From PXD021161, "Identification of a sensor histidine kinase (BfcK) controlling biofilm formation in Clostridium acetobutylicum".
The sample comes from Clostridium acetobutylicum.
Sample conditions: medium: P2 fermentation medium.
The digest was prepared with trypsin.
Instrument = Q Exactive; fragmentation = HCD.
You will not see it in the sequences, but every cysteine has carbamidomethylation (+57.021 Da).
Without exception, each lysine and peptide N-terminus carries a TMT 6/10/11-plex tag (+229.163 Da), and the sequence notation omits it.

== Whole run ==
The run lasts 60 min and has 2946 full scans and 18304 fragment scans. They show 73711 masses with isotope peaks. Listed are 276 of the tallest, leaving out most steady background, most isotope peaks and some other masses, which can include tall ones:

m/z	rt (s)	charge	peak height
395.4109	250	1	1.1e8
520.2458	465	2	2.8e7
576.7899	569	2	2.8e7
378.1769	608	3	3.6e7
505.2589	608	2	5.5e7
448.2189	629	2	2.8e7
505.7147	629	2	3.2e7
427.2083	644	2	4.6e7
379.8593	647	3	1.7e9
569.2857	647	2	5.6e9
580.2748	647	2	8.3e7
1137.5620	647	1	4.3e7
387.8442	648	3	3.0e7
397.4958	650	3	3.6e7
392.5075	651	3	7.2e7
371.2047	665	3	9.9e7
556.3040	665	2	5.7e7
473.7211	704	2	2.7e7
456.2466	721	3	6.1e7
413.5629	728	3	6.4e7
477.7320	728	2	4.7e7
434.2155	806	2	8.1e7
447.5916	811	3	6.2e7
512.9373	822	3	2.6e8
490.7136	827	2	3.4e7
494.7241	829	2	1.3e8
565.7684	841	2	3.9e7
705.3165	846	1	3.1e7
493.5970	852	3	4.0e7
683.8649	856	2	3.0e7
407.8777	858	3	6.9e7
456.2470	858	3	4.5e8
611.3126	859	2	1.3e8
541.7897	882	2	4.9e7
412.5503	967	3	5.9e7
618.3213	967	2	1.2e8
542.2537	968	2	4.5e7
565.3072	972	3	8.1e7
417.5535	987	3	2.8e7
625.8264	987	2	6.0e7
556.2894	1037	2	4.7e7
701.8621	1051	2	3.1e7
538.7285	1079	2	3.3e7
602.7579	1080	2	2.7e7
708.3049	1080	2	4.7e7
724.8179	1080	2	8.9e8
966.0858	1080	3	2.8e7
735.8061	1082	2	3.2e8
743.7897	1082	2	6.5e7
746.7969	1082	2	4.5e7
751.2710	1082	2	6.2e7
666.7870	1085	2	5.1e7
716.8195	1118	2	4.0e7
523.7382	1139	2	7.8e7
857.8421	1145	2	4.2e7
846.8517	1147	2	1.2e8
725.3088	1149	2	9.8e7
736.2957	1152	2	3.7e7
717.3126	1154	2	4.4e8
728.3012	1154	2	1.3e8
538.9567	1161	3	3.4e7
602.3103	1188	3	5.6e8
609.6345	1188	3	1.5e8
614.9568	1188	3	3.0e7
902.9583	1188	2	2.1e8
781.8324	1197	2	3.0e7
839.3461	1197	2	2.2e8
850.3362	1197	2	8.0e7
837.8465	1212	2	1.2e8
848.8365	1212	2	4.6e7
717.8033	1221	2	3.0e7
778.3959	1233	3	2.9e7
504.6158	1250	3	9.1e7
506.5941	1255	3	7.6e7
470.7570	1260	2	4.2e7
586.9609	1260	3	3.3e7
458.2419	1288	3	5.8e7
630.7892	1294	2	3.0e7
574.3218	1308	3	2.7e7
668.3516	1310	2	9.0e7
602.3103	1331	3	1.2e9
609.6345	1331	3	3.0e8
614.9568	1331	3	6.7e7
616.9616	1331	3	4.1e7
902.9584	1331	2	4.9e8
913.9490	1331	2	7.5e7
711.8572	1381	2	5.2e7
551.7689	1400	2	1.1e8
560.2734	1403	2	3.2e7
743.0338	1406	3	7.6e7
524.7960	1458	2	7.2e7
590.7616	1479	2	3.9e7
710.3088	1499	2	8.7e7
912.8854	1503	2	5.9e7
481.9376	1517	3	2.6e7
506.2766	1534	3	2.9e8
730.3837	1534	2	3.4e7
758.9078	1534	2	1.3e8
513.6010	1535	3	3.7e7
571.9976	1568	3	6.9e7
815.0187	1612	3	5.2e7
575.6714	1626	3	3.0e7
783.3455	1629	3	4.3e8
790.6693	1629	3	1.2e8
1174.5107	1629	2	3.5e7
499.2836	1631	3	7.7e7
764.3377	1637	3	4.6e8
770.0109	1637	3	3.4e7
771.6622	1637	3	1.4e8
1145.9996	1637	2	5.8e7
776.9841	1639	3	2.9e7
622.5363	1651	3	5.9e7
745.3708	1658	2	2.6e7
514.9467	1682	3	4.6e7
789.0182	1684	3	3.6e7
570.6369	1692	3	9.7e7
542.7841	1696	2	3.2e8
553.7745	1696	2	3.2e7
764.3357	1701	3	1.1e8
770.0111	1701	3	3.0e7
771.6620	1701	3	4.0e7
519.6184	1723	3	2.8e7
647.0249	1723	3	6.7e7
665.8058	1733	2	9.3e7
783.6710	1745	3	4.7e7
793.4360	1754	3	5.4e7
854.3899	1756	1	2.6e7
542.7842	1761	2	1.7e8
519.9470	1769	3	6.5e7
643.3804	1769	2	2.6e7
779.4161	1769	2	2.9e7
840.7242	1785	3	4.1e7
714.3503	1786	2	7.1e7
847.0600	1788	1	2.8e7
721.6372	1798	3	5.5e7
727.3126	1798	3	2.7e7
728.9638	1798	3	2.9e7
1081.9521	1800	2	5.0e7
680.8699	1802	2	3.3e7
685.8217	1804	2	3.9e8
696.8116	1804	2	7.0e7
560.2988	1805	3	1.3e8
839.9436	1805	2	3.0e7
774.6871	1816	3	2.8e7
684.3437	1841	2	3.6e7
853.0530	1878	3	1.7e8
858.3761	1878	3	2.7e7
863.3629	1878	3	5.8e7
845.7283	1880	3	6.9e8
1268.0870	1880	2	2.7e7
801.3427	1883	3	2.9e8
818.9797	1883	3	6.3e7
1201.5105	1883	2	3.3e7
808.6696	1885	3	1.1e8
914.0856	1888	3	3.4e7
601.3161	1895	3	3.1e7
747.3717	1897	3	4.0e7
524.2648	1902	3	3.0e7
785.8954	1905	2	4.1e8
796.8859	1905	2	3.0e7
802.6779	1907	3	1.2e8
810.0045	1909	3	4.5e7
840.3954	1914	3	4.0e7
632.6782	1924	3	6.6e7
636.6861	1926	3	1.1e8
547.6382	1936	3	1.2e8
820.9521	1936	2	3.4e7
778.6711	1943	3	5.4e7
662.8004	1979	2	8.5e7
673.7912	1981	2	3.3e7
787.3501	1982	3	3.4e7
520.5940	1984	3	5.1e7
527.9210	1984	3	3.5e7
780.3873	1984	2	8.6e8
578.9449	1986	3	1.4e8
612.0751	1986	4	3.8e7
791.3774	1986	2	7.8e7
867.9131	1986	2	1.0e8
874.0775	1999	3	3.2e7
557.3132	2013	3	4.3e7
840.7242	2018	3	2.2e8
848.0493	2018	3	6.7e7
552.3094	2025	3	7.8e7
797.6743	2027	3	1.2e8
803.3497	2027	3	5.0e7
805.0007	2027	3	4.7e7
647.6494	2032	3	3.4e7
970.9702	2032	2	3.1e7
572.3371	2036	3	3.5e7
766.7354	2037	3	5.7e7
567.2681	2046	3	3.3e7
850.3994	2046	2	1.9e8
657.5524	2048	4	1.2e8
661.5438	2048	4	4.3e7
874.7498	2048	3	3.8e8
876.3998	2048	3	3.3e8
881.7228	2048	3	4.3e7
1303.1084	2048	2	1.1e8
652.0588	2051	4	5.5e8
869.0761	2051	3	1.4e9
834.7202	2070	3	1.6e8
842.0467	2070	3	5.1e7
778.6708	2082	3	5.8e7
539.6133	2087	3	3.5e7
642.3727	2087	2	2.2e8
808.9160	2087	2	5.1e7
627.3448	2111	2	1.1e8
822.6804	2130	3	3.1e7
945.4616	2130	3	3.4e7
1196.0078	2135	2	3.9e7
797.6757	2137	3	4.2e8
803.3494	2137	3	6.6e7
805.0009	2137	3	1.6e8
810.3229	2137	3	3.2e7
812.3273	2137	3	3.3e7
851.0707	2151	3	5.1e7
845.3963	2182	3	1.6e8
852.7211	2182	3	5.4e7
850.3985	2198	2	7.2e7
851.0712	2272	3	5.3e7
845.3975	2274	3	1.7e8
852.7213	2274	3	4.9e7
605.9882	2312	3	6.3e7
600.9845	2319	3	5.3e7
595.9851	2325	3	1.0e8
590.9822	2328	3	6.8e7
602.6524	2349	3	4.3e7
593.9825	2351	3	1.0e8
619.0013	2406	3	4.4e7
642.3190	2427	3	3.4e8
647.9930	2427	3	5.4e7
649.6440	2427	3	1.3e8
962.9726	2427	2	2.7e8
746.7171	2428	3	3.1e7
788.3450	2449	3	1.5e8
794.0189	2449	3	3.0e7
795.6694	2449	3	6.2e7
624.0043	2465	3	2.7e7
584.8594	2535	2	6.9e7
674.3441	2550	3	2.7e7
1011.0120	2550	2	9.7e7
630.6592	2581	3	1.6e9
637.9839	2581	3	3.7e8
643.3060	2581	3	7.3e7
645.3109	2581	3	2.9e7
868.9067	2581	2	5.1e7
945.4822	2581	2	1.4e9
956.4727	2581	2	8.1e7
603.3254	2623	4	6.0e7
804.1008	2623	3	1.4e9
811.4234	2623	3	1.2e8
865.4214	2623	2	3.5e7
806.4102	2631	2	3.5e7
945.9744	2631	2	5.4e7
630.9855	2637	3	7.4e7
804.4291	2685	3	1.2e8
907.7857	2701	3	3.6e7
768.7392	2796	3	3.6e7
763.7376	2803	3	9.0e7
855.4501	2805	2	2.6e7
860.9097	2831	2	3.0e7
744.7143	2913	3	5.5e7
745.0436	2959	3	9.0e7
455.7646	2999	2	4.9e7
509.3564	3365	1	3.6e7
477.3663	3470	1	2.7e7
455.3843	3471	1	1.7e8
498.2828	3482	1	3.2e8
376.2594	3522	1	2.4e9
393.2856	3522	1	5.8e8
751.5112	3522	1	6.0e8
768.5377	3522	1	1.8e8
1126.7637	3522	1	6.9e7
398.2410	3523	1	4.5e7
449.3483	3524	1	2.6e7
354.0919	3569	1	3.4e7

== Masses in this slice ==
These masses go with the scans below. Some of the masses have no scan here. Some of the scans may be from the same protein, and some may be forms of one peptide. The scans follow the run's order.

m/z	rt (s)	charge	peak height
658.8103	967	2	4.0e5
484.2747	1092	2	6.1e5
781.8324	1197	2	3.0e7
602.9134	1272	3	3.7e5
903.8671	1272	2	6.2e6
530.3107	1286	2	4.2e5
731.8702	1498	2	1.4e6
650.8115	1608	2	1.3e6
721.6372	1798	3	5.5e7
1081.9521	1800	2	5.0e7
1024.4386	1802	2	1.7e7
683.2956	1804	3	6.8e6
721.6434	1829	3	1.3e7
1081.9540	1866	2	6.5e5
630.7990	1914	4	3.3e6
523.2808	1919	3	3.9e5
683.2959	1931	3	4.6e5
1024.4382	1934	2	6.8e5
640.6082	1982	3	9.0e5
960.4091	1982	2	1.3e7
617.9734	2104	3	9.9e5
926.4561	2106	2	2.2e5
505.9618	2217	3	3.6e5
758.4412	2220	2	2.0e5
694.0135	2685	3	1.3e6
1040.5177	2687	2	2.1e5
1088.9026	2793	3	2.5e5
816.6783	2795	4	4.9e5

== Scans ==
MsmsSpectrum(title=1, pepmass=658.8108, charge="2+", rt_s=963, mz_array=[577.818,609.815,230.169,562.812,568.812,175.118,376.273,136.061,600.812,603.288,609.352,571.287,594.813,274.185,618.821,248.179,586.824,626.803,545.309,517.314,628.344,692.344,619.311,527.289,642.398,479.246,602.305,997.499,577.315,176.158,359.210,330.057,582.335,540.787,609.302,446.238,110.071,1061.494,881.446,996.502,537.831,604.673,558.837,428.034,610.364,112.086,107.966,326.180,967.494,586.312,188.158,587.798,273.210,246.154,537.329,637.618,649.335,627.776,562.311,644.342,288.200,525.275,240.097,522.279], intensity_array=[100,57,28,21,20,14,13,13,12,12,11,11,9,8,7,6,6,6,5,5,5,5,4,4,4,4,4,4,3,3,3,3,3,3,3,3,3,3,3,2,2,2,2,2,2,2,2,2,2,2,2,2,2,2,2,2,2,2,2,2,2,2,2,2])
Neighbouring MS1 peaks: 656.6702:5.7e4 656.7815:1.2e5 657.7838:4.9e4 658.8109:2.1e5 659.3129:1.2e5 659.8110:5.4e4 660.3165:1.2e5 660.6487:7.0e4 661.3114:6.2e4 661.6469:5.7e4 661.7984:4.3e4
Ion assignments: 112.086 (Imm-R-NH3), 175.118 (y(1)), 230.169 (intact tag), 274.185 (y(2)), 359.210 (b(1)), 446.238 (b(2)), 517.314 (a(3)), 527.289 (y(5)-H3PO4), 545.309 (b(3)), 609.815 (parent-H3PO4++), 626.803 (parent-CH4SO++), 628.344 (b(4)-CH4SO), 692.344 (b(4))
Possible identities:
1. ESVM[+15.9949]PSS[+79.9663]VR (0.55)
2. ESVM[+15.9949]PS[+79.9663]SVR (0.45)
Same sequence; the site is what is uncertain.
From: Transketolase (tkt, Q97KH5)

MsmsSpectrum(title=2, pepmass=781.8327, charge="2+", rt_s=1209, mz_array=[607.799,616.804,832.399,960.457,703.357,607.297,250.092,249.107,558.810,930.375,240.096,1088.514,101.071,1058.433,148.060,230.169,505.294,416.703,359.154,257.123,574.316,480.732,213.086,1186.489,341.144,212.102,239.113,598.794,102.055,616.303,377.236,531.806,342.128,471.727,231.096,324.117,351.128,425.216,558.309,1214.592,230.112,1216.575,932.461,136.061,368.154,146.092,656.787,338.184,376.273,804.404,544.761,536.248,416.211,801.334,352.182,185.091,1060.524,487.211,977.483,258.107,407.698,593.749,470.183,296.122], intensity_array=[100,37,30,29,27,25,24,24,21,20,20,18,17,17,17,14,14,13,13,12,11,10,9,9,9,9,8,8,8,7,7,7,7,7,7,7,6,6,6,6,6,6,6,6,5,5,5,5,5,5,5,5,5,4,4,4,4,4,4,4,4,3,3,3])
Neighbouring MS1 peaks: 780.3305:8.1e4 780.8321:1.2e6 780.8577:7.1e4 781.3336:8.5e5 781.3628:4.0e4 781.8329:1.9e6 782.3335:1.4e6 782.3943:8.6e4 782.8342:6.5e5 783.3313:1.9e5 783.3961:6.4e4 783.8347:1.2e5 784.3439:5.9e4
Ion assignments: 101.071 (Imm-Q), 102.055 (Imm-E), 148.060 (y(1)), 230.169 (intact tag), 231.096 (y(2)-H2O), 249.107 (y(2)), 359.154 (y(3)-H2O), 377.236 (b(1)), 487.211 (y(4)-H2O), 505.294 (b(2)), 574.316 (b(3)-H3PO4), 703.357 (b(4)-H3PO4), 801.334 (b(4)), 832.399 (b(5)-H3PO4), 930.375 (b(5)), 960.457 (b(6)-H3PO4), 1058.433 (b(6)), 1088.514 (b(7)-H3PO4), 1186.489 (b(7)), 1216.575 (b(8)-H3PO4)
Possible identities:
1. FQS[+79.9663]EEQQQTE (0.99)
From: Beta-casein (CSN2, P02666, Bos taurus), a common contaminant

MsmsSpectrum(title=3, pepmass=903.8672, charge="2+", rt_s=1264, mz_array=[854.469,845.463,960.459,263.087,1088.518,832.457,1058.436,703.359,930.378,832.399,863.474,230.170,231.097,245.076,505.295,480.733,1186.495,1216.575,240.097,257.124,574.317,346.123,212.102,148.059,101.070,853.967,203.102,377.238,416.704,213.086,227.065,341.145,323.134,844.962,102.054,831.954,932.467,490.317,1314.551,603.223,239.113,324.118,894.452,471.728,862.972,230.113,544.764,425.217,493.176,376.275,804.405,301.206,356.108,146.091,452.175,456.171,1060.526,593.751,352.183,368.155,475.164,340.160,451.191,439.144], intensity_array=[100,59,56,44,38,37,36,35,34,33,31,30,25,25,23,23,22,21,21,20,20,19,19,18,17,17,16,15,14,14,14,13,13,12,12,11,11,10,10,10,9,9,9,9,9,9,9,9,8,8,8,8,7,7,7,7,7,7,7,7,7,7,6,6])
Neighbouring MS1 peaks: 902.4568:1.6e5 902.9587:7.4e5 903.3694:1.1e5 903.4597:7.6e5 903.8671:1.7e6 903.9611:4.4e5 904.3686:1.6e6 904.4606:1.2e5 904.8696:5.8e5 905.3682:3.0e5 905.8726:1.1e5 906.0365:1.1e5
Against scan 2, this peptide measures about 244.07 Da heavier. Recurring here: scan 2's b(1), b(2), b(5), b(6), b(7) and y(1). Shifted by that mass: that scan's y(2) to 493.176 (y(4) here).
Ion assignments: 101.070 (Imm-Q), 102.054 (Imm-E), 148.059 (y(1)), 230.170 (intact tag), 245.076 (y(2)-H2O), 263.087 (y(2)), 346.123 (int. TED), 377.238 (b(1)), 475.164 (y(4)-H2O), 493.176 (y(4)), 505.295 (b(2)), 574.317 (b(3)-H3PO4), 603.223 (y(5)-H2O), 703.359 (b(4)-H3PO4), 832.399 (b(5)-H3PO4), 930.378 (b(5)), 960.459 (b(6)-H3PO4), 1058.436 (b(6)), 1088.518 (b(7)-H3PO4), 1186.495 (b(7)), 1216.575 (b(8)-H3PO4), 1314.551 (b(8))
Possible identities:
1. FQS[+79.9663]EEQQQTEDE (0.99)
From: Beta-casein (CSN2, P02666, Bos taurus), a common contaminant

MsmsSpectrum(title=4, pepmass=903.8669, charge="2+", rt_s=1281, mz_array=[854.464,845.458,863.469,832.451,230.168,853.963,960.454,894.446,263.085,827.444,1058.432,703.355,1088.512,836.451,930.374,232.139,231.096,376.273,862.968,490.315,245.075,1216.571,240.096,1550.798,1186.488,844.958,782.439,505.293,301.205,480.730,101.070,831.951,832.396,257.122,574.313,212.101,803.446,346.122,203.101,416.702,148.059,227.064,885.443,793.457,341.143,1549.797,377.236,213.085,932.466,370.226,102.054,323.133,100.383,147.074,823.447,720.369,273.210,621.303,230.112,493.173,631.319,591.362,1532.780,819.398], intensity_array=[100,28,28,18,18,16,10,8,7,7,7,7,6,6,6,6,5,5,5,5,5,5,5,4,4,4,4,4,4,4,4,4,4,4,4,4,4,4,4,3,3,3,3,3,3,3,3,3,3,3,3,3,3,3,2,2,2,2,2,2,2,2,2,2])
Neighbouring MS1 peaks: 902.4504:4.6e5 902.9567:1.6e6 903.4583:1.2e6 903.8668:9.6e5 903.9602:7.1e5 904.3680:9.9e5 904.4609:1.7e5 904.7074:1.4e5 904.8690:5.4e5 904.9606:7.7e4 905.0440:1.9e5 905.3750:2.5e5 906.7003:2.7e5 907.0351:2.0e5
The same precursor as scan 3 and at about the same time. The peaks in common include that scan's b(1), b(2), b(5), b(6), b(7), y(1), y(2) and y(4).
Ion assignments: 101.070 (Imm-Q), 102.054 (Imm-E), 148.059 (y(1)), 230.168 (intact tag), 245.075 (y(2)-H2O), 263.085 (y(2)), 377.236 (b(1)), 493.173 (y(4)), 505.293 (b(2)), 574.313 (b(3)-H3PO4), 703.355 (b(4)-H3PO4), 832.396 (b(5)-H3PO4), 930.374 (b(5)), 960.454 (b(6)-H3PO4), 1058.432 (b(6)), 1088.512 (b(7)-H3PO4), 1186.488 (b(7)), 1216.571 (b(8)-H3PO4)
Possible identities:
1. FQS[+79.9663]EEQQQTEDE (0.99)
From: Beta-casein (CSN2, P02666, Bos taurus), a common contaminant

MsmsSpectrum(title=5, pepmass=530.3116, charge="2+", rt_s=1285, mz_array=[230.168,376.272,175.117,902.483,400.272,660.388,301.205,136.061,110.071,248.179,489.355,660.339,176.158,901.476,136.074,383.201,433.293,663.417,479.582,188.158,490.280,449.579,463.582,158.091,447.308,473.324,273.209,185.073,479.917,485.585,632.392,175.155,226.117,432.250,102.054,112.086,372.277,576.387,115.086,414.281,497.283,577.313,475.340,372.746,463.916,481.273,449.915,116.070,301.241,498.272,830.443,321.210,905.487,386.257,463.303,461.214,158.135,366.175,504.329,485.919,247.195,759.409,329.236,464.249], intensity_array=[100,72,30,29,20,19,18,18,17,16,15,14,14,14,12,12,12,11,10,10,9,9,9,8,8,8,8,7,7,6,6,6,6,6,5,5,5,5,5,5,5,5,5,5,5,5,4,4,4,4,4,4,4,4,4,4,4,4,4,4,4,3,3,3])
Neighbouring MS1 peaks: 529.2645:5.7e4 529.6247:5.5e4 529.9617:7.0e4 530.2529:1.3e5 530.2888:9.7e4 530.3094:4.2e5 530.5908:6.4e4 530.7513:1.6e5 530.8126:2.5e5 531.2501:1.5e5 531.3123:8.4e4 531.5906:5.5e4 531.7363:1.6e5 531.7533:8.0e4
Ion assignments: 112.086 (Imm-R-NH3), 136.074 (Imm-Y), 158.091 (y(1)-NH3), 175.117 (y(1)), 230.168 (intact tag), 273.209 (a(1)), 301.205 (b(1)), 372.277 (a(2)), 383.201 (y(3)-NH3), 400.272 (b(2)), 632.392 (a(4)), 660.339 (y(5)), 660.388 (b(4)), 759.409 (y(6))
Possible identities:
1. AVPYPQR (0.50)
From: Beta-casein (CSN2, P02666, Bos taurus), a common contaminant, if the peptide is right

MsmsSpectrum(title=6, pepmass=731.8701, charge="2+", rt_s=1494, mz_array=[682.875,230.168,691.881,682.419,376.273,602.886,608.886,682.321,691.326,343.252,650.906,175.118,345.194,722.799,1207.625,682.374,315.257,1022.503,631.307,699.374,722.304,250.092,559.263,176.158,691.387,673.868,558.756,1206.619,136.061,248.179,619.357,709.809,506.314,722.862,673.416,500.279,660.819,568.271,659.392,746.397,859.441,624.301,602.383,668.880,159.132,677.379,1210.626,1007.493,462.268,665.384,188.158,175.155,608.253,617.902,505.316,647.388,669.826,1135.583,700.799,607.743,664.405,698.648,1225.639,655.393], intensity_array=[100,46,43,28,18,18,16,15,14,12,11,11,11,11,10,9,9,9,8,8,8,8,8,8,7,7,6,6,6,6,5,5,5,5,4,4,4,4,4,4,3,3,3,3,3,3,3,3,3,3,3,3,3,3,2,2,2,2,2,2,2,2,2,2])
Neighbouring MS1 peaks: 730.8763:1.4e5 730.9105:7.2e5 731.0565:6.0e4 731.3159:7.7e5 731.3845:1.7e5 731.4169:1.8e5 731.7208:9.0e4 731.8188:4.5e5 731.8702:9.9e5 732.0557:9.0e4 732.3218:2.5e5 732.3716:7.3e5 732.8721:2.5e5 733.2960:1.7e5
Ion assignments: 230.168 (intact tag), 315.257 (a(1)), 343.252 (b(1)), 376.273 (y(1)), 505.316 (y(2)), 506.314 (b(2)), 619.357 (y(3)), 677.379 (b(4)), 682.875 (parent-H3PO4++), 722.862 (parent-H2O++), 746.397 (b(5)-H3PO4), 859.441 (y(6)-H3PO4), 1022.503 (y(7)-H3PO4)
Possible identities:
1. IYGNS[+79.9663]NEK (0.99)
From: PTS system, fructoso-specific IIBC component (CA_C0234, Q97MG4)

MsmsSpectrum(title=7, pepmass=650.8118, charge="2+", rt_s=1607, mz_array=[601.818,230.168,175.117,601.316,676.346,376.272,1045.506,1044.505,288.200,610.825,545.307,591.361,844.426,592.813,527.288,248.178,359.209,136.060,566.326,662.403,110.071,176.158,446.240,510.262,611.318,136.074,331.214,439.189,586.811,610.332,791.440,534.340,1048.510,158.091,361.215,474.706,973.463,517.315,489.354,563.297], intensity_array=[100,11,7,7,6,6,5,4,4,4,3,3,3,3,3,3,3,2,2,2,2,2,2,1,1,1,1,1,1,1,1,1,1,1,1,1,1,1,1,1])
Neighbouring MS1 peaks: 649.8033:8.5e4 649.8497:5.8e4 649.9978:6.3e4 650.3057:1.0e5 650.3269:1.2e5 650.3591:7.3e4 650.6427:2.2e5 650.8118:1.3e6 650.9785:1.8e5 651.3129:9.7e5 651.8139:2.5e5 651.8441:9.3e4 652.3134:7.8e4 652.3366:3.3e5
Ion assignments: 158.091 (y(1)-NH3), 175.117 (y(1)), 230.168 (intact tag), 331.214 (a(1)), 359.209 (b(1)), 361.215 (y(3)), 446.240 (b(2)), 517.315 (a(3)), 527.288 (y(5)-H3PO4), 545.307 (b(3)), 601.818 (parent-H3PO4++), 676.346 (b(4)), 844.426 (y(8)-H3PO4)
Possible identities:
1. ESVMPS[+79.9663]SVR (0.95)
From: Transketolase (tkt, Q97KH5)

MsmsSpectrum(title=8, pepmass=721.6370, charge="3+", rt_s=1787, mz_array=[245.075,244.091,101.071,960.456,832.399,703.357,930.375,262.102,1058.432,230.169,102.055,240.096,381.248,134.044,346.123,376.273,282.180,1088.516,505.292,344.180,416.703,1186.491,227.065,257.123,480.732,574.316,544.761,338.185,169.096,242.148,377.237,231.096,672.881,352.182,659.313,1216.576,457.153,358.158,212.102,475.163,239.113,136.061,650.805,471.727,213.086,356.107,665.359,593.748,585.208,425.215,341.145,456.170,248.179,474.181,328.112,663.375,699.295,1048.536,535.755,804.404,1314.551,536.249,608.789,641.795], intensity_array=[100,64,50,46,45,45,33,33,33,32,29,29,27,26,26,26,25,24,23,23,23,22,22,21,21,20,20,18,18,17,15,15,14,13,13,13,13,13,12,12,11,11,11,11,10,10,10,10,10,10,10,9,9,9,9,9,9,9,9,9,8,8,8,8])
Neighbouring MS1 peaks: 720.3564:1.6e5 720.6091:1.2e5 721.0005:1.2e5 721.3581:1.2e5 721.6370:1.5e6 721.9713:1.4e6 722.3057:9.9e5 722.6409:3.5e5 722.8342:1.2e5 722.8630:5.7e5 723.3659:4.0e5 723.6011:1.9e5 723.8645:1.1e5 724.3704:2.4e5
Compared with scan 3, the neutral mass is about 356.17 Da heavier. Recurring here: scan 3's b(1), b(2), b(5), b(6), b(7) and b(8).
Ion assignments: 101.071 (Imm-Q), 102.055 (Imm-E), 134.044 (y(1)), 213.086 (int. TE-H2O), 230.169 (intact tag), 231.096 (int. TE), 242.148 (int. LQ), 244.091 (y(2)-H2O), 245.075 (y(2)-NH3), 257.123 (int. QQ), 262.102 (y(2)), 328.112 (int. TED-H2O), 346.123 (int. TED), 358.158 (y(3)-NH3), 377.237 (b(1)), 474.181 (int. QTED), 475.163 (int. TEDE), 505.292 (b(2)), 574.316 (b(3)-H3PO4), 703.357 (b(4)-H3PO4), 832.399 (b(5)-H3PO4), 930.375 (b(5)), 960.456 (b(6)-H3PO4), 1058.432 (b(6)), 1088.516 (b(7)-H3PO4), 1186.491 (b(7)), 1216.576 (b(8)-H3PO4), 1314.551 (b(8))
Possible identities:
1. FQS[+79.9663]EEQQQTEDELQD (0.99)
From: Beta-casein (CSN2, P02666, Bos taurus), a common contaminant

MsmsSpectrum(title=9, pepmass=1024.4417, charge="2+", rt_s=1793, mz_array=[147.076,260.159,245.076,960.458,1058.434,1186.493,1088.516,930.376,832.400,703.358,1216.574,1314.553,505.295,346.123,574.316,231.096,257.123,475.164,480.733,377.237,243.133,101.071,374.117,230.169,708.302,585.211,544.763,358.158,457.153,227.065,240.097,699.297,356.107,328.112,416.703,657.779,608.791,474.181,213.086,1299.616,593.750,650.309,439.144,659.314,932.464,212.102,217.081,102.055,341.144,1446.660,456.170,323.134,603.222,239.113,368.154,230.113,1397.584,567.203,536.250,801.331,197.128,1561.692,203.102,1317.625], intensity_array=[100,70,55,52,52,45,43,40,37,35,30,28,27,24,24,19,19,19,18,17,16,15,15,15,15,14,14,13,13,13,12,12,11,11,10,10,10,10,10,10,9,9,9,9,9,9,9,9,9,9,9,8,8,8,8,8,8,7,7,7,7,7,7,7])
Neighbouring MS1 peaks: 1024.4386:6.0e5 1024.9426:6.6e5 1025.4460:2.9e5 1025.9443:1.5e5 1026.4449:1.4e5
Compared with scan 8, this peptide measures about 115.02 Da lighter. The peaks in common include that scan's b(1), b(2), b(5), b(6), b(7) and b(8). Shifted by that mass: that scan's y(2) to 147.076 (y(1) here).
Ion assignments: 101.071 (Imm-Q), 102.055 (Imm-E), 147.076 (y(1)), 203.102 (int. TE-CO), 212.102 (int. QT-H2O), 213.086 (int. TE-H2O), 217.081 (int. ED-CO), 227.065 (int. ED-H2O), 230.113 (int. QT), 230.169 (intact tag), 231.096 (int. TE), 243.133 (y(2)-NH3), 245.076 (int. ED), 257.123 (int. QQ), 260.159 (y(2)), 328.112 (int. TED-H2O), 346.123 (int. TED), 356.107 (int. EDE-H2O), 358.158 (int. DEL), 374.117 (int. EDE), 377.237 (b(1)), 474.181 (int. QTED), 475.164 (int. TEDE), 505.295 (b(2)), 574.316 (b(3)-H3PO4), 703.358 (b(4)-H3PO4), 801.331 (b(4)), 832.400 (b(5)-H3PO4), 930.376 (b(5)), 960.458 (b(6)-H3PO4), 1058.434 (b(6)), 1088.516 (b(7)-H3PO4), 1186.493 (b(7)), 1216.574 (b(8)-H3PO4), 1314.553 (b(8)), 1317.625 (b(9)-H3PO4), 1397.584 (b(9)-H2O), 1446.660 (b(10)-H3PO4), 1561.692 (b(11)-H3PO4)
Possible identities:
1. FQS[+79.9663]EEQQQTEDELQ (0.99)
From: Beta-casein (CSN2, P02666, Bos taurus), a common contaminant

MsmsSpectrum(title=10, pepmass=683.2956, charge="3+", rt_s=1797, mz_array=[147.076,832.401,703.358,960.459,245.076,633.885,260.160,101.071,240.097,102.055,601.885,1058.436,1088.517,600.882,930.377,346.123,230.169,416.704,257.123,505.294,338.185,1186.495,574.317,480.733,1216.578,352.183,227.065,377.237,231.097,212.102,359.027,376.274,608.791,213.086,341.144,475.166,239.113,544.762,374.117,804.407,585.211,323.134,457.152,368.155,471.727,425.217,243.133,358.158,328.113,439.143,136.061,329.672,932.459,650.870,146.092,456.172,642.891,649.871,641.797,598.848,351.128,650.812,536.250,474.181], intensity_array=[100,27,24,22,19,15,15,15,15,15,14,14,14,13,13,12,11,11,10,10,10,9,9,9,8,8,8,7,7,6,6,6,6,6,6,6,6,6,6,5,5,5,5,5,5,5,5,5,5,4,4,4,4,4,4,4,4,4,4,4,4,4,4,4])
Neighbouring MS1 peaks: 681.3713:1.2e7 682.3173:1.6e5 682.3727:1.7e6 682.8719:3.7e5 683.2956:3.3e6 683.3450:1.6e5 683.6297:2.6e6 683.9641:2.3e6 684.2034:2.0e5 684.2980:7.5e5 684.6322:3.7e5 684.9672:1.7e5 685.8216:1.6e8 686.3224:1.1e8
The same neutral mass as scan 9, in a different charge state and at about the same time. Recurring here: scan 9's b(1), b(2), b(5), b(6), b(7), y(1) and y(2).
Ion assignments: 101.071 (Imm-Q), 102.055 (Imm-E), 147.076 (y(1)), 213.086 (int. TE-H2O), 227.065 (int. ED-H2O), 230.169 (intact tag), 231.097 (int. TE), 243.133 (y(2)-NH3), 245.076 (int. ED), 257.123 (int. QQ), 260.160 (y(2)), 328.113 (int. TED-H2O), 346.123 (int. TED), 358.158 (int. DEL), 374.117 (int. EDE), 377.237 (b(1)), 474.181 (int. QTED), 475.166 (int. TEDE), 505.294 (b(2)), 574.317 (b(3)-H3PO4), 703.358 (b(4)-H3PO4), 832.401 (b(5)-H3PO4), 930.377 (b(5)), 960.459 (b(6)-H3PO4), 1058.436 (b(6)), 1088.517 (b(7)-H3PO4), 1186.495 (b(7)), 1216.578 (b(8)-H3PO4)
Possible identities:
1. FQS[+79.9663]EEQQQTEDELQ (0.99)
From: Beta-casein (CSN2, P02666, Bos taurus), a common contaminant

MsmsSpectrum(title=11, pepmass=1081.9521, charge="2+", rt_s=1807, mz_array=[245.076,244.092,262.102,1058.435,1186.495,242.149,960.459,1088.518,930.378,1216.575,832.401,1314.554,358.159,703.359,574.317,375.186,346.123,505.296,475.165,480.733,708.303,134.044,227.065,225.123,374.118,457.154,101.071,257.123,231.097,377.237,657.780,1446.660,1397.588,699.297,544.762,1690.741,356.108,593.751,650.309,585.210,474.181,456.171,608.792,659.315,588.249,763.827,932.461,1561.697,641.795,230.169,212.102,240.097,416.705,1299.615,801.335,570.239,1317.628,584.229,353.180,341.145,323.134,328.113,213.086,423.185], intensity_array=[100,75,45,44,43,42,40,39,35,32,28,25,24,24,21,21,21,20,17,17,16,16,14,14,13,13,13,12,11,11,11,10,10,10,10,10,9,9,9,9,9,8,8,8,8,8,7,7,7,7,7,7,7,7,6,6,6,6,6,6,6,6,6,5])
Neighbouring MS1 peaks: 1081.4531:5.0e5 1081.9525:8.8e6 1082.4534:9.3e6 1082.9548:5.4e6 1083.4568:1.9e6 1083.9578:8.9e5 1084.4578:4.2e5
The same neutral mass as scan 8, in a different charge state and at about the same time. Shared peaks include that scan's b(1), b(2), b(5), b(6), b(7), b(8), y(1) and y(2).
Ion assignments: 101.071 (Imm-Q), 134.044 (y(1)), 213.086 (int. TE-H2O), 230.169 (intact tag), 231.097 (int. TE), 242.149 (int. LQ), 244.092 (y(2)-H2O), 245.076 (y(2)-NH3), 257.123 (int. QQ), 262.102 (y(2)), 328.113 (int. TED-H2O), 346.123 (int. TED), 356.108 (int. EDE-H2O), 358.159 (y(3)-NH3), 374.118 (int. EDE), 375.186 (y(3)), 377.237 (b(1)), 474.181 (int. QTED), 475.165 (int. TEDE), 505.296 (b(2)), 574.317 (b(3)-H3PO4), 703.359 (b(4)-H3PO4), 801.335 (b(4)), 832.401 (b(5)-H3PO4), 930.378 (b(5)), 960.459 (b(6)-H3PO4), 1058.435 (b(6)), 1088.518 (b(7)-H3PO4), 1186.495 (b(7)), 1216.575 (b(8)-H3PO4), 1314.554 (b(8)), 1317.628 (b(9)-H3PO4), 1397.588 (b(9)-H2O), 1446.660 (b(10)-H3PO4), 1561.697 (b(11)-H3PO4), 1690.741 (b(12)-H3PO4)
Possible identities:
1. FQS[+79.9663]EEQQQTEDELQD (0.99)
From: Beta-casein (CSN2, P02666, Bos taurus), a common contaminant

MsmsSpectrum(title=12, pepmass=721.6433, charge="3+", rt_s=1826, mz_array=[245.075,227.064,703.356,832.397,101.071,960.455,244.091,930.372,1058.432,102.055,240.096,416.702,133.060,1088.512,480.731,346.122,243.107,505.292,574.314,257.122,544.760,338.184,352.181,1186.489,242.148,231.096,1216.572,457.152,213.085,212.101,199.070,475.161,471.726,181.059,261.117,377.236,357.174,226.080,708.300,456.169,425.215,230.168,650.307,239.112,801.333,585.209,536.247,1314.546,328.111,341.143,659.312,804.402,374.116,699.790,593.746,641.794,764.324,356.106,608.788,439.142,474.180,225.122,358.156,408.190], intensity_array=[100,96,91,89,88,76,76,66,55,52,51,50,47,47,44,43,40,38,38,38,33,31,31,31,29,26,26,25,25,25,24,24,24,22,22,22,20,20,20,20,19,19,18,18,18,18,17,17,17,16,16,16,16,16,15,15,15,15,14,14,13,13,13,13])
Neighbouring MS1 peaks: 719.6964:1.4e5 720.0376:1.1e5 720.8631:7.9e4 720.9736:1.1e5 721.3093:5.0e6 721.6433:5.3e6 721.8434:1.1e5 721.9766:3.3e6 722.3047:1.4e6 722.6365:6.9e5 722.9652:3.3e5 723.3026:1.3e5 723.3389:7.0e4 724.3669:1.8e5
Same neutral mass as scan 11, in a different charge state and at about the same time. Shared peaks include scan 11's b(1), b(2), b(4), b(5), b(6), b(7) and b(8).
Ion assignments: 101.071 (Imm-Q), 102.055 (Imm-E), 230.168 (intact tag), 244.091 (y(2)-H2O), 245.075 (y(2)-NH3), 328.111 (int. TED-H2O), 346.122 (int. TED), 356.106 (int. EDE-H2O), 357.174 (y(3)-H2O), 358.156 (y(3)-NH3), 374.116 (int. EDE), 377.236 (b(1)), 474.180 (int. QTED), 475.161 (int. TEDE), 505.292 (b(2)), 574.314 (b(3)-H3PO4), 703.356 (b(4)-H3PO4), 801.333 (b(4)), 832.397 (b(5)-H3PO4), 930.372 (b(5)), 960.455 (b(6)-H3PO4), 1058.432 (b(6)), 1088.512 (b(7)-H3PO4), 1186.489 (b(7)), 1216.572 (b(8)-H3PO4), 1314.546 (b(8))
Possible identities:
1. FQS[+79.9663]EEQQQTEDELQD (0.90)
From: Beta-casein (CSN2, P02666, Bos taurus), a common contaminant

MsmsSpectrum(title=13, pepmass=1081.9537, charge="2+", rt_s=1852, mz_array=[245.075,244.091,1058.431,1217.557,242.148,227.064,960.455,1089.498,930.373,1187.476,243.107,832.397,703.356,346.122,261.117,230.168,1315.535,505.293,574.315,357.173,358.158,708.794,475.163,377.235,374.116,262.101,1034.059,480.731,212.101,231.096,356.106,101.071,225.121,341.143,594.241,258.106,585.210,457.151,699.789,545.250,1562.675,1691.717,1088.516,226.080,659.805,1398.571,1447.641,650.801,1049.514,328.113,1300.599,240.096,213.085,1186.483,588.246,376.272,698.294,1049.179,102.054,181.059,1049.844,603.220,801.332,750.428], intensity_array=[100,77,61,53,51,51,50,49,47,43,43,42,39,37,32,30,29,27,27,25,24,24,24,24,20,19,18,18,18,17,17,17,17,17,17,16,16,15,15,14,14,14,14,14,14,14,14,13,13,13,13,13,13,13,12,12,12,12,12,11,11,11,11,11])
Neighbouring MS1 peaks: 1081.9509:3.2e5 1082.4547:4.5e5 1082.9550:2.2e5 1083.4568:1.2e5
Same precursor as scan 11. Recurring here: that scan's b(1), b(2), b(4), b(5), b(6), b(7) and y(2).
Ion assignments: 101.071 (Imm-Q), 102.054 (Imm-E), 230.168 (intact tag), 244.091 (y(2)-H2O), 245.075 (y(2)-NH3), 262.101 (y(2)), 328.113 (int. TED-H2O), 346.122 (int. TED), 356.106 (int. EDE-H2O), 357.173 (y(3)-H2O), 358.158 (y(3)-NH3), 374.116 (int. EDE), 377.235 (b(1)), 475.163 (int. TEDE), 505.293 (b(2)), 574.315 (b(3)-H3PO4), 703.356 (b(4)-H3PO4), 801.332 (b(4)), 832.397 (b(5)-H3PO4), 930.373 (b(5)), 960.455 (b(6)-H3PO4), 1058.431 (b(6)), 1088.516 (b(7)-H3PO4), 1186.483 (b(7)), 1398.571 (b(9)-NH3)
Possible identities:
1. FQS[+79.9663]EEQQQTEDELQD (0.99)
From: Beta-casein (CSN2, P02666, Bos taurus), a common contaminant

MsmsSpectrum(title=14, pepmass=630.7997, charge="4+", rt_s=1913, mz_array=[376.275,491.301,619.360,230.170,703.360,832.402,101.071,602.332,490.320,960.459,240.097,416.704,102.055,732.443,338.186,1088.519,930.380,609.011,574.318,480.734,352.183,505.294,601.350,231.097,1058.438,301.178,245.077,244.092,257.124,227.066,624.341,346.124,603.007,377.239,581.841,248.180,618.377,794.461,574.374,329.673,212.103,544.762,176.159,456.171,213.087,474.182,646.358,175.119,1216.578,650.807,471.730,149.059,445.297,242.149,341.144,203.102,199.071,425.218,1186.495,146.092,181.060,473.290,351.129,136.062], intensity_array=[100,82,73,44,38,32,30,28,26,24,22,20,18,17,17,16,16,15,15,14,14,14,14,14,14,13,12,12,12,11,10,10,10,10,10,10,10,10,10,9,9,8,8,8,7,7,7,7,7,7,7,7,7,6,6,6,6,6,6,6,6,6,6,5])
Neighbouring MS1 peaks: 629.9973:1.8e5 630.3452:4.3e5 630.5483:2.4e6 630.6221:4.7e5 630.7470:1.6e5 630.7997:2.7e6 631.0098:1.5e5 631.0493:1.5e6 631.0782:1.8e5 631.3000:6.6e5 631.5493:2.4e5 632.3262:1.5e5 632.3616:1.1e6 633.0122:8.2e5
Against scan 12, the neutral mass is about 357.26 Da heavier. Shared peaks include that scan's b(1), b(2), b(5), b(6) and b(7).
Ion assignments: 101.071 (Imm-Q), 102.055 (Imm-E), 203.102 (int. TE-CO), 213.087 (int. TE-H2O), 227.066 (int. ED-H2O), 230.170 (intact tag), 231.097 (int. TE), 242.149 (int. LQ), 244.092 (int. QD), 245.077 (int. ED), 257.124 (int. QQ), 301.178 (y(3)-H2O++), 346.124 (int. TED), 376.275 (y(1)), 377.239 (b(1)), 473.290 (y(2)-H2O), 474.182 (int. QTED), 491.301 (y(2)), 505.294 (b(2)), 544.762 (y(7)-NH3++), 574.318 (b(3)-H3PO4), 601.350 (y(3)-H2O), 602.332 (y(3)-NH3), 619.360 (y(3)), 703.360 (b(4)-H3PO4), 732.443 (y(4)), 832.402 (b(5)-H3PO4), 930.380 (b(5)), 960.459 (b(6)-H3PO4), 1058.438 (b(6)), 1088.519 (b(7)-H3PO4), 1186.495 (b(7)), 1216.578 (b(8)-H3PO4)
Possible identities:
1. FQS[+79.9663]EEQQQTEDELQDK (0.90)
From: Beta-casein (CSN2, P02666, Bos taurus), a common contaminant

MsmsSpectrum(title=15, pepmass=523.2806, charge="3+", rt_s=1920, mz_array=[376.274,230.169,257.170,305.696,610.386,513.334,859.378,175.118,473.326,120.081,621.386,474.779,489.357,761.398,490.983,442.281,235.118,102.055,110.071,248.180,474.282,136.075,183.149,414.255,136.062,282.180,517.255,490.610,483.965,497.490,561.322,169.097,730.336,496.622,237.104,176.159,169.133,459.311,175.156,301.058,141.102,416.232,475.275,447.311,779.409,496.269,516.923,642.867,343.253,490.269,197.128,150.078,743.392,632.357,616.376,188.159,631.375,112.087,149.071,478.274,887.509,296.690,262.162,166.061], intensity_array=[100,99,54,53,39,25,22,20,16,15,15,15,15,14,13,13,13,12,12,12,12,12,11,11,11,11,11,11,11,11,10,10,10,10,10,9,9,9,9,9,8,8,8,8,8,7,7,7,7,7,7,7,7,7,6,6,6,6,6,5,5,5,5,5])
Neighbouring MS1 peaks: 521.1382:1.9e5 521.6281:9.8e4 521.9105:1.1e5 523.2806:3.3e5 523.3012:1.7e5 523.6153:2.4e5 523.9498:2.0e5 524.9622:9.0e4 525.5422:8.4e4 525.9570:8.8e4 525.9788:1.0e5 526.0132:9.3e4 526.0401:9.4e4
Ion assignments: 102.055 (Imm-E), 110.071 (Imm-H), 120.081 (Imm-F), 230.169 (intact tag), 257.170 (y(2)++), 305.696 (y(3)++), 376.274 (y(1)), 414.255 (b(2)-H3PO4), 513.334 (y(2)), 561.322 (b(3)-H3PO4), 610.386 (y(3)), 632.357 (b(4)-H3PO4), 730.336 (b(4)), 761.398 (b(5)-H3PO4), 859.378 (b(5))
Possible identities:
1. T[+79.9663]TFAEVPHK (0.60)
2. TT[+79.9663]FAEVPHK (0.35)
Same sequence; the site is what is uncertain.
From: cysteine desulfurase (CA_C3291, Q97E25)

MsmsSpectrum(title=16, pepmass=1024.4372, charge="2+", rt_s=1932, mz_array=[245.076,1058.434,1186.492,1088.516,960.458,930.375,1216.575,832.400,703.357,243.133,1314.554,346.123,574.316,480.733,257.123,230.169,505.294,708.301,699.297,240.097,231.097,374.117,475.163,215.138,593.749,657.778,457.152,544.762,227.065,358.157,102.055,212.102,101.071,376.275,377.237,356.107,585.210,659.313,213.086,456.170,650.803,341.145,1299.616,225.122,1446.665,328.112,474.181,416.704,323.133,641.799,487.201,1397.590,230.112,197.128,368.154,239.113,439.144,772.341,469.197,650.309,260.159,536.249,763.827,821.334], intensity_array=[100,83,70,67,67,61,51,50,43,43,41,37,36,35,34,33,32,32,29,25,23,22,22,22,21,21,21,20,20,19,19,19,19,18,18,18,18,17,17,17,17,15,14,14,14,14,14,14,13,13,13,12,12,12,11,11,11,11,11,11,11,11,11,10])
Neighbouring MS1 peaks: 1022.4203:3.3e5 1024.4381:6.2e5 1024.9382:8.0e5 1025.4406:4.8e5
The same neutral mass as scan 10, at another charge, but 2 min later. The peaks in common include that scan's b(1), b(2), b(5), b(6), b(7) and y(2).
Ion assignments: 101.071 (Imm-Q), 102.055 (Imm-E), 212.102 (int. QT-H2O), 213.086 (int. TE-H2O), 227.065 (int. ED-H2O), 230.112 (int. QT), 230.169 (intact tag), 231.097 (int. TE), 243.133 (y(2)-NH3), 245.076 (int. ED), 257.123 (int. QQ), 260.159 (y(2)), 328.112 (int. TED-H2O), 346.123 (int. TED), 356.107 (int. EDE-H2O), 358.157 (int. DEL), 374.117 (int. EDE), 377.237 (b(1)), 474.181 (int. QTED), 475.163 (int. TEDE), 487.201 (y(4)-NH3), 505.294 (b(2)), 574.316 (b(3)-H3PO4), 703.357 (b(4)-H3PO4), 832.400 (b(5)-H3PO4), 930.375 (b(5)), 960.458 (b(6)-H3PO4), 1058.434 (b(6)), 1088.516 (b(7)-H3PO4), 1186.492 (b(7)), 1216.575 (b(8)-H3PO4), 1314.554 (b(8)), 1397.590 (b(9)-H2O), 1446.665 (b(10)-H3PO4)
Possible identities:
1. FQS[+79.9663]EEQQQTEDELQ (0.99)
From: Beta-casein (CSN2, P02666, Bos taurus), a common contaminant

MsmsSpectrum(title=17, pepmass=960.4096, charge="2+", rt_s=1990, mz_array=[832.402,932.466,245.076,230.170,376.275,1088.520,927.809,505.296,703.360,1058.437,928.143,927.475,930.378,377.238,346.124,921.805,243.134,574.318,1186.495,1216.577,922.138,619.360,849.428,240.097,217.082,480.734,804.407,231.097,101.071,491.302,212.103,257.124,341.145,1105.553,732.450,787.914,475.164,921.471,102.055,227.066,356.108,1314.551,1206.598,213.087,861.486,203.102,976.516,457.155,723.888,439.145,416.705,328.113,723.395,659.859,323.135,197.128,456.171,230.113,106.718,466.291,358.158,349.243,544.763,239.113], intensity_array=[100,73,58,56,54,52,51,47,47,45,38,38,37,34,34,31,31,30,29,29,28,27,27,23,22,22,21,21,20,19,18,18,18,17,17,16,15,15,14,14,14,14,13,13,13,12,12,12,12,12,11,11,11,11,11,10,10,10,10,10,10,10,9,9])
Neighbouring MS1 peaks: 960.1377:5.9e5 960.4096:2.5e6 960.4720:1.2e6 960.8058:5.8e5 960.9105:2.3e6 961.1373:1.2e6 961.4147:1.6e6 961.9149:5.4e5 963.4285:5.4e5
Relative to scan 3, this peptide measures about 113.08 Da heavier. Shared peaks include that scan's b(1), b(2), b(5), b(6), b(7) and b(8).
Ion assignments: 101.071 (Imm-Q), 102.055 (Imm-E), 230.170 (intact tag), 243.134 (y(2)-H2O), 328.113 (int. TED-H2O), 346.124 (int. TED), 349.243 (a(1)), 358.158 (y(3)-H2O), 377.238 (b(1)), 475.164 (int. TEDE), 505.296 (b(2)), 574.318 (b(3)-H3PO4), 703.360 (b(4)-H3PO4), 832.402 (b(5)-H3PO4), 930.378 (b(5)), 1058.437 (b(6)), 1088.520 (b(7)-H3PO4), 1186.495 (b(7)), 1216.577 (b(8)-H3PO4), 1314.551 (b(8))
Possible identities:
1. FQS[+79.9663]EEQQQTEDEL (0.99)
From: Beta-casein (CSN2, P02666, Bos taurus), a common contaminant

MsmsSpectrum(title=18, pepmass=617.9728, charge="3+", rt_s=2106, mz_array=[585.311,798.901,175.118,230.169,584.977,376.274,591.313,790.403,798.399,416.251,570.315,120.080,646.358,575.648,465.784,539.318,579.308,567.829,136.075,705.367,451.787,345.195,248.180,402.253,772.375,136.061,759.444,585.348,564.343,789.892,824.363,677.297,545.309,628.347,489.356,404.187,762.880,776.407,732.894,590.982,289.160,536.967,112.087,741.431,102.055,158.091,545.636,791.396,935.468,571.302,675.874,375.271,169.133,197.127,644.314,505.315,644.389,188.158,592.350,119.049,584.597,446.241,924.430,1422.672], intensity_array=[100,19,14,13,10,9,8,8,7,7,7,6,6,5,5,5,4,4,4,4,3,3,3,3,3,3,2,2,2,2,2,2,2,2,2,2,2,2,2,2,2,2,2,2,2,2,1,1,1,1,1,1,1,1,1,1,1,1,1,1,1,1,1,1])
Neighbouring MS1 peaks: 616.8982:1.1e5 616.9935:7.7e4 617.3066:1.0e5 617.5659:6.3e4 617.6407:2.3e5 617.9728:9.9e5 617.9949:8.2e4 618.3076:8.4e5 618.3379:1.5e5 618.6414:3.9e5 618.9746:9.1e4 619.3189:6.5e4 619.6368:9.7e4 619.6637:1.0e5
Ion assignments: 102.055 (Imm-E), 112.087 (Imm-R-NH3), 120.080 (Imm-F), 158.091 (y(1)-NH3), 175.118 (y(1)), 230.169 (intact tag), 345.195 (b(1)), 404.187 (y(3)), 416.251 (b(3)++), 465.784 (b(4)++), 539.318 (b(5)++), 567.829 (b(6)++), 585.311 (parent-H3PO4+++), 675.874 (b(8)-H3PO4++), 677.297 (y(6)-H3PO4), 705.367 (y(10)-H3PO4++), 732.894 (b(9)-H3PO4++), 790.403 (b(10)-H3PO4++), 824.363 (y(7)-H3PO4)
Possible identities:
1. DKEVFGFS[+79.9663]NDR (0.99)
From: GntR family HTH transcriptional regulator (CA_P0006, Q97TU0)

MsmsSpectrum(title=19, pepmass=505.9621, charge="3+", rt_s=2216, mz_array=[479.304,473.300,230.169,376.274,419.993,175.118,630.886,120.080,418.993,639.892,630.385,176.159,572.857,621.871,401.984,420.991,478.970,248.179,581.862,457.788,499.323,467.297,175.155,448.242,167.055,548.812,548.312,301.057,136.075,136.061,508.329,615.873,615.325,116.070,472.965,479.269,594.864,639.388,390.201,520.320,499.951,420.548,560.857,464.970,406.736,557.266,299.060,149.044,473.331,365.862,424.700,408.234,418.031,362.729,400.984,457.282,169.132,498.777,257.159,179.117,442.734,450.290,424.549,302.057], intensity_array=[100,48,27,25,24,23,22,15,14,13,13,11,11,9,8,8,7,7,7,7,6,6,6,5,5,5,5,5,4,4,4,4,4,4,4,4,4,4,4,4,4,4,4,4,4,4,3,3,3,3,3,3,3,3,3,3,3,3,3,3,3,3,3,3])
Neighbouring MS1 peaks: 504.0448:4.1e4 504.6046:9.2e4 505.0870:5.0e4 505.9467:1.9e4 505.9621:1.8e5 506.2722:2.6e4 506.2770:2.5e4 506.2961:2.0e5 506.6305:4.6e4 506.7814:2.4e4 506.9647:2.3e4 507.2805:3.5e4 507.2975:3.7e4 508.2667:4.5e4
Ion assignments: 120.080 (Imm-F), 175.118 (y(1)), 230.169 (intact tag), 257.159 (y(2)-NH3), 473.300 (parent-H3PO4+++), 498.777 (b(4)++), 499.323 (b(5)-H3PO4++), 499.951 (parent-H2O+++), 520.320 (y(4)), 548.312 (b(5)++), 548.812 (b(5)++ M+1), 572.857 (b(6)-H3PO4++)
Possible identities:
1. S[+79.9663]KEIVFVR (0.95)
From: cysteine desulfurase (CA_C3291, Q97E25)

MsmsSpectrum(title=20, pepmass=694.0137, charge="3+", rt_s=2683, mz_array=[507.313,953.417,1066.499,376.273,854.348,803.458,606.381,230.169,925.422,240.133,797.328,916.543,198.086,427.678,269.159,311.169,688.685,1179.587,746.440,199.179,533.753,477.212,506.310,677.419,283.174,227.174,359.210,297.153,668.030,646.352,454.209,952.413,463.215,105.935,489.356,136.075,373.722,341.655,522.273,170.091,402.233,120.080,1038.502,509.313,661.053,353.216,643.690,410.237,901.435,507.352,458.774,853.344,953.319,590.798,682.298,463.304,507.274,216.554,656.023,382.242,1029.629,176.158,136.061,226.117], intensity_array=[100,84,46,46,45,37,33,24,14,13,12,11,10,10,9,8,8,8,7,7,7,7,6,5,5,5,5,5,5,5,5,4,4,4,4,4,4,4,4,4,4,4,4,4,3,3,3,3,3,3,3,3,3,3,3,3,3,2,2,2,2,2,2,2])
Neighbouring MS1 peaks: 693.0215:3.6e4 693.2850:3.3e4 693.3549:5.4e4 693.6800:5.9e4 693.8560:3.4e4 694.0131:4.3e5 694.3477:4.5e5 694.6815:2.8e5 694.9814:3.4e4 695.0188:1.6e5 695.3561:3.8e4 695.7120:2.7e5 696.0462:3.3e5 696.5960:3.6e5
Ion assignments: 136.075 (Imm-Y), 199.179 (int. II-CO), 227.174 (int. II), 230.169 (intact tag), 359.210 (b(1)), 373.722 (y(5)-H3PO4++), 376.273 (y(1)), 402.233 (y(6)-H3PO4++), 458.774 (y(7)-H3PO4++), 507.313 (y(2)), 522.273 (b(2)), 606.381 (y(3)), 677.419 (y(4)), 682.298 (b(3)), 746.440 (y(5)-H3PO4), 797.328 (b(4)), 803.458 (y(6)-H3PO4), 854.348 (b(5)), 901.435 (y(6)), 916.543 (y(7)-H3PO4), 925.422 (a(6)), 953.417 (b(6)), 1029.629 (y(8)-H3PO4), 1038.502 (a(7)), 1066.499 (b(7)), 1179.587 (b(8))
Possible identities:
1. EYCDGVIIGS[+79.9663]AVMK (0.99)
From: Tryptophan synthase alpha chain (trpA, Q97EF6)

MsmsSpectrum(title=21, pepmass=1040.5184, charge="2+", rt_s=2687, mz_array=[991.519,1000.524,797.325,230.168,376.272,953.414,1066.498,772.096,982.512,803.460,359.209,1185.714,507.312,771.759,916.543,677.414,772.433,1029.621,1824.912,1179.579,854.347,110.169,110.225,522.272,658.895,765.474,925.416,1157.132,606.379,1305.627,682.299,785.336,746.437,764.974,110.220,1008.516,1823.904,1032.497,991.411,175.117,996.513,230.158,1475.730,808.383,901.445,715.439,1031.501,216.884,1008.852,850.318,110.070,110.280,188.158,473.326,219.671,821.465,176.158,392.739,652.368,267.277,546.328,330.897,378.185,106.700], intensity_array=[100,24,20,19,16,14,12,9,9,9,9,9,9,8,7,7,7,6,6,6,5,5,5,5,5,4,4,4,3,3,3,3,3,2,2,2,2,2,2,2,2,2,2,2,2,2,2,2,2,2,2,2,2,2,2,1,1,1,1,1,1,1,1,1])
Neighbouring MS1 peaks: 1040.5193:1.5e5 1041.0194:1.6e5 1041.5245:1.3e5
The same neutral mass as scan 20, at another charge and at about the same time. Recurring here: scan 20's b(5), b(6), b(7), b(8), y(1), y(2), y(3) and y(4).
Ion assignments: 230.168 (intact tag), 359.209 (b(1)), 376.272 (y(1)), 507.312 (y(2)), 522.272 (b(2)), 606.379 (y(3)), 677.414 (y(4)), 682.299 (b(3)), 746.437 (y(5)-H3PO4), 797.325 (b(4)), 803.460 (y(6)-H3PO4), 854.347 (b(5)), 916.543 (y(7)-H3PO4), 925.416 (a(6)), 953.414 (b(6)), 991.519 (parent-H3PO4++), 996.513 (y(7)-H2O), 1029.621 (y(8)-H3PO4), 1031.501 (parent-H2O++), 1066.498 (b(7)), 1179.579 (b(8)), 1185.714 (y(10)-H3PO4), 1305.627 (b(10)-H3PO4), 1475.730 (b(12)-H3PO4)
Possible identities:
1. EYCDGVIIGS[+79.9663]AVMK (0.99)
From: Tryptophan synthase alpha chain (trpA, Q97EF6)

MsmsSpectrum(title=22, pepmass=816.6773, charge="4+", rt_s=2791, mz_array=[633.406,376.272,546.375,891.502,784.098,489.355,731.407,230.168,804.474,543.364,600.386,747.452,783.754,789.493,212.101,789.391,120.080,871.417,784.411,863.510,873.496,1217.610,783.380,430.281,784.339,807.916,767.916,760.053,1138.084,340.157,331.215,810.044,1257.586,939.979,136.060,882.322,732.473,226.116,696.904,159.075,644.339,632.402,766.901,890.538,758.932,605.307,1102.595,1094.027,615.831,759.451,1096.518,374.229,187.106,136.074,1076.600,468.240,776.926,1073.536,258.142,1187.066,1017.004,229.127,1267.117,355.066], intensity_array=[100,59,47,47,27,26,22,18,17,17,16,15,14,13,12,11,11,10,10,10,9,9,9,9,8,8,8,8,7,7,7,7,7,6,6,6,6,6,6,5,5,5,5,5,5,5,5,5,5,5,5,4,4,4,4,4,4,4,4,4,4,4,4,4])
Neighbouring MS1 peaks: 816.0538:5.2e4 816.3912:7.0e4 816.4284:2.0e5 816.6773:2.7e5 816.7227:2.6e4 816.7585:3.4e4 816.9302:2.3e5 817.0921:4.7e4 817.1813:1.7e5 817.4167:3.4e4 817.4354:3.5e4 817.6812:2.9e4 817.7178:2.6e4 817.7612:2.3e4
Ion assignments: 120.080 (Imm-F), 159.075 (int. GT), 187.106 (int. VS), 212.101 (int. PN), 230.168 (intact tag), 258.142 (int. TGV), 331.215 (b(1)), 340.157 (int. PNQ), 376.272 (y(1)), 430.281 (b(2)), 489.355 (y(2)), 543.364 (b(3)), 546.375 (y(3)), 600.386 (b(4)), 633.406 (y(4)), 732.473 (y(5)), 747.452 (b(5)), 789.493 (y(6)), 804.474 (b(6)), 863.510 (a(7)), 873.496 (b(7)-H2O), 890.538 (y(7)), 891.502 (b(7)), 939.979 (b(18)-H3PO4++), 1017.004 (y(19)++), 1076.600 (y(9)), 1094.027 (b(20)++), 1102.595 (b(9)), 1138.084 (b(22)-H3PO4++), 1187.066 (b(22)++), 1257.586 (b(24)-NH3++)
Possible identities:
1. TVIGFGSPNQGTAGVHGS[+79.9663]PLGETGVSGLK as its M+1 isotope (0.85)
2. TVIGFGSPNQGT[+79.9663]AGVHGSPLGETGVSGLK as its M+1 isotope (0.15)
Same sequence; the site is what is uncertain.
From: Transketolase (tkt, Q97KH5)

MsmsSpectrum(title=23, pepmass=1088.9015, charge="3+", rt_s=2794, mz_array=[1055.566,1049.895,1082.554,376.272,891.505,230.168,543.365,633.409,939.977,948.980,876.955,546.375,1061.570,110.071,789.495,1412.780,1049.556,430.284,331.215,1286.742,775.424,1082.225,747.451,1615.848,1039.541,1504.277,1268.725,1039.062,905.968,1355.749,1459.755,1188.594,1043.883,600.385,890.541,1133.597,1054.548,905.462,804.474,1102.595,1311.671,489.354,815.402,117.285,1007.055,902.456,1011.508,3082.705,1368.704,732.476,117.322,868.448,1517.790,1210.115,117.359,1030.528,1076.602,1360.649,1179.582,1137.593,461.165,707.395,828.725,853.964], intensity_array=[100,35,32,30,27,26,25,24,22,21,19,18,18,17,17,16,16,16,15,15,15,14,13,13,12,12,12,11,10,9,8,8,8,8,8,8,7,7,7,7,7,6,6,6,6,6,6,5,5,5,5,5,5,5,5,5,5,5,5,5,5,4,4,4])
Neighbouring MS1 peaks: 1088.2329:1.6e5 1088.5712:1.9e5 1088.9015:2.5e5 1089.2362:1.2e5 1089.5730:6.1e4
Ion assignments: 110.071 (Imm-H), 230.168 (intact tag), 331.215 (b(1)), 376.272 (y(1)), 430.284 (b(2)), 489.354 (y(2)), 543.365 (b(3)), 546.375 (y(3)), 600.385 (b(4)), 633.409 (y(4)), 732.476 (y(5)), 747.451 (b(5)), 775.424 (y(14)-H3PO4++), 789.495 (y(6)), 804.474 (b(6)), 815.402 (y(14)-H2O++), 868.448 (b(16)-NH3++), 876.955 (b(16)++), 890.541 (y(7)), 891.505 (b(7)), 902.456 (y(16)++), 905.462 (b(17)++), 905.968 (b(17)++ M+1), 939.977 (b(18)-H3PO4++), 1055.566 (parent-H3PO4+++), 1076.602 (y(9)), 1082.225 (parent-H2O+++), 1082.554 (parent-NH3+++), 1102.595 (b(9)), 1137.593 (y(22)-H3PO4++), 1188.594 (b(23)-H3PO4++), 1268.725 (y(11)-H2O), 1286.742 (y(11)), 1311.671 (y(26)-H3PO4++), 1355.749 (y(12)-H3PO4), 1360.649 (y(26)++), 1412.780 (y(13)-H3PO4), 1459.755 (b(13)), 1615.848 (b(15))
Possible identities:
1. TVIGFGSPNQGTAGVHGS[+79.9663]PLGETGVSGLK as its M+2 isotope (0.99)
From: Transketolase (tkt, Q97KH5)

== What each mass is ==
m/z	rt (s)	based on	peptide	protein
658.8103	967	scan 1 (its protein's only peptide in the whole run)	ESVM[+15.9949]PSS[+79.9663]VR (site uncertain)	tkt (rests on one peptide)
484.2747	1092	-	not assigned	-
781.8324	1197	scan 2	FQS[+79.9663]EEQQQTE	CSN2 of Bos taurus, a contaminant
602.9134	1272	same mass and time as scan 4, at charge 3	FQS[+79.9663]EEQQQTEDE	CSN2 of Bos taurus, a contaminant
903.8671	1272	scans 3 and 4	FQS[+79.9663]EEQQQTEDE	CSN2 of Bos taurus, a contaminant
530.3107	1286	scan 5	AVPYPQR (only a guess)	CSN2 of Bos taurus, a contaminant, if the peptide is right
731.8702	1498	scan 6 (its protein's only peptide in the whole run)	IYGNS[+79.9663]NEK	PTS system, fructoso-specific IIBC component (Q97MG4) (rests on one peptide)
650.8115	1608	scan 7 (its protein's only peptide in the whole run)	ESVMPS[+79.9663]SVR	tkt (rests on one peptide)
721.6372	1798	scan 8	FQS[+79.9663]EEQQQTEDELQD	CSN2 of Bos taurus, a contaminant
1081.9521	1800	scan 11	FQS[+79.9663]EEQQQTEDELQD	CSN2 of Bos taurus, a contaminant
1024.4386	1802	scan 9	FQS[+79.9663]EEQQQTEDELQ	CSN2 of Bos taurus, a contaminant
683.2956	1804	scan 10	FQS[+79.9663]EEQQQTEDELQ	CSN2 of Bos taurus, a contaminant
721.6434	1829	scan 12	FQS[+79.9663]EEQQQTEDELQD	CSN2 of Bos taurus, a contaminant
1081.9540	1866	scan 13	FQS[+79.9663]EEQQQTEDELQD	CSN2 of Bos taurus, a contaminant
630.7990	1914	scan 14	FQS[+79.9663]EEQQQTEDELQDK	CSN2 of Bos taurus, a contaminant
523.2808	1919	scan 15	T[+79.9663]TFAEVPHK (site uncertain)	cysteine desulfurase (Q97E25)
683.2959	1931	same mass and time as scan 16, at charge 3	FQS[+79.9663]EEQQQTEDELQ	CSN2 of Bos taurus, a contaminant
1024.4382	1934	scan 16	FQS[+79.9663]EEQQQTEDELQ	CSN2 of Bos taurus, a contaminant
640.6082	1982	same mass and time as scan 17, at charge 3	FQS[+79.9663]EEQQQTEDEL	CSN2 of Bos taurus, a contaminant
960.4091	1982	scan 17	FQS[+79.9663]EEQQQTEDEL	CSN2 of Bos taurus, a contaminant
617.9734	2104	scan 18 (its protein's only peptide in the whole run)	DKEVFGFS[+79.9663]NDR	GntR family HTH transcriptional regulator (Q97TU0) (rests on one peptide)
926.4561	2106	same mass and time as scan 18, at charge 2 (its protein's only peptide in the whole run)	DKEVFGFS[+79.9663]NDR	GntR family HTH transcriptional regulator (Q97TU0) (rests on one peptide)
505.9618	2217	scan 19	S[+79.9663]KEIVFVR	cysteine desulfurase (Q97E25)
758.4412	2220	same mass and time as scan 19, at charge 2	S[+79.9663]KEIVFVR	cysteine desulfurase (Q97E25)
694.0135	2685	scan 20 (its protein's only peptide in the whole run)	EYCDGVIIGS[+79.9663]AVMK	trpA (rests on one peptide)
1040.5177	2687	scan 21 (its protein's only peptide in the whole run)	EYCDGVIIGS[+79.9663]AVMK	trpA (rests on one peptide)
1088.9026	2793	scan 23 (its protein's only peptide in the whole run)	TVIGFGSPNQGTAGVHGS[+79.9663]PLGETGVSGLK as its M+2 isotope	tkt (rests on one peptide)
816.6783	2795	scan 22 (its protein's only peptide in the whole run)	TVIGFGSPNQGTAGVHGS[+79.9663]PLGETGVSGLK as its M+1 isotope (site uncertain)	tkt (rests on one peptide)

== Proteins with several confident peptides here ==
- Scans 1, 7, 22 and 23: 2 peptides of Transketolase (tkt, Q97KH5). These scans cover residues 245-273 and 593-601 of its 662 residues.
- Scans 2, 3, 4, 8, 9, 10, 11, 12, 13, 14, 16 and 17: 6 peptides of Beta-casein (CSN2, P02666, Bos taurus), a common contaminant. These scans cover residues 48-63 of its 224 residues. Scan 5 may belong here too.
- Scans 15 and 19: 2 peptides of cysteine desulfurase (CA_C3291, Q97E25). These scans cover residues 82-89 and 261-269 of its 408 residues.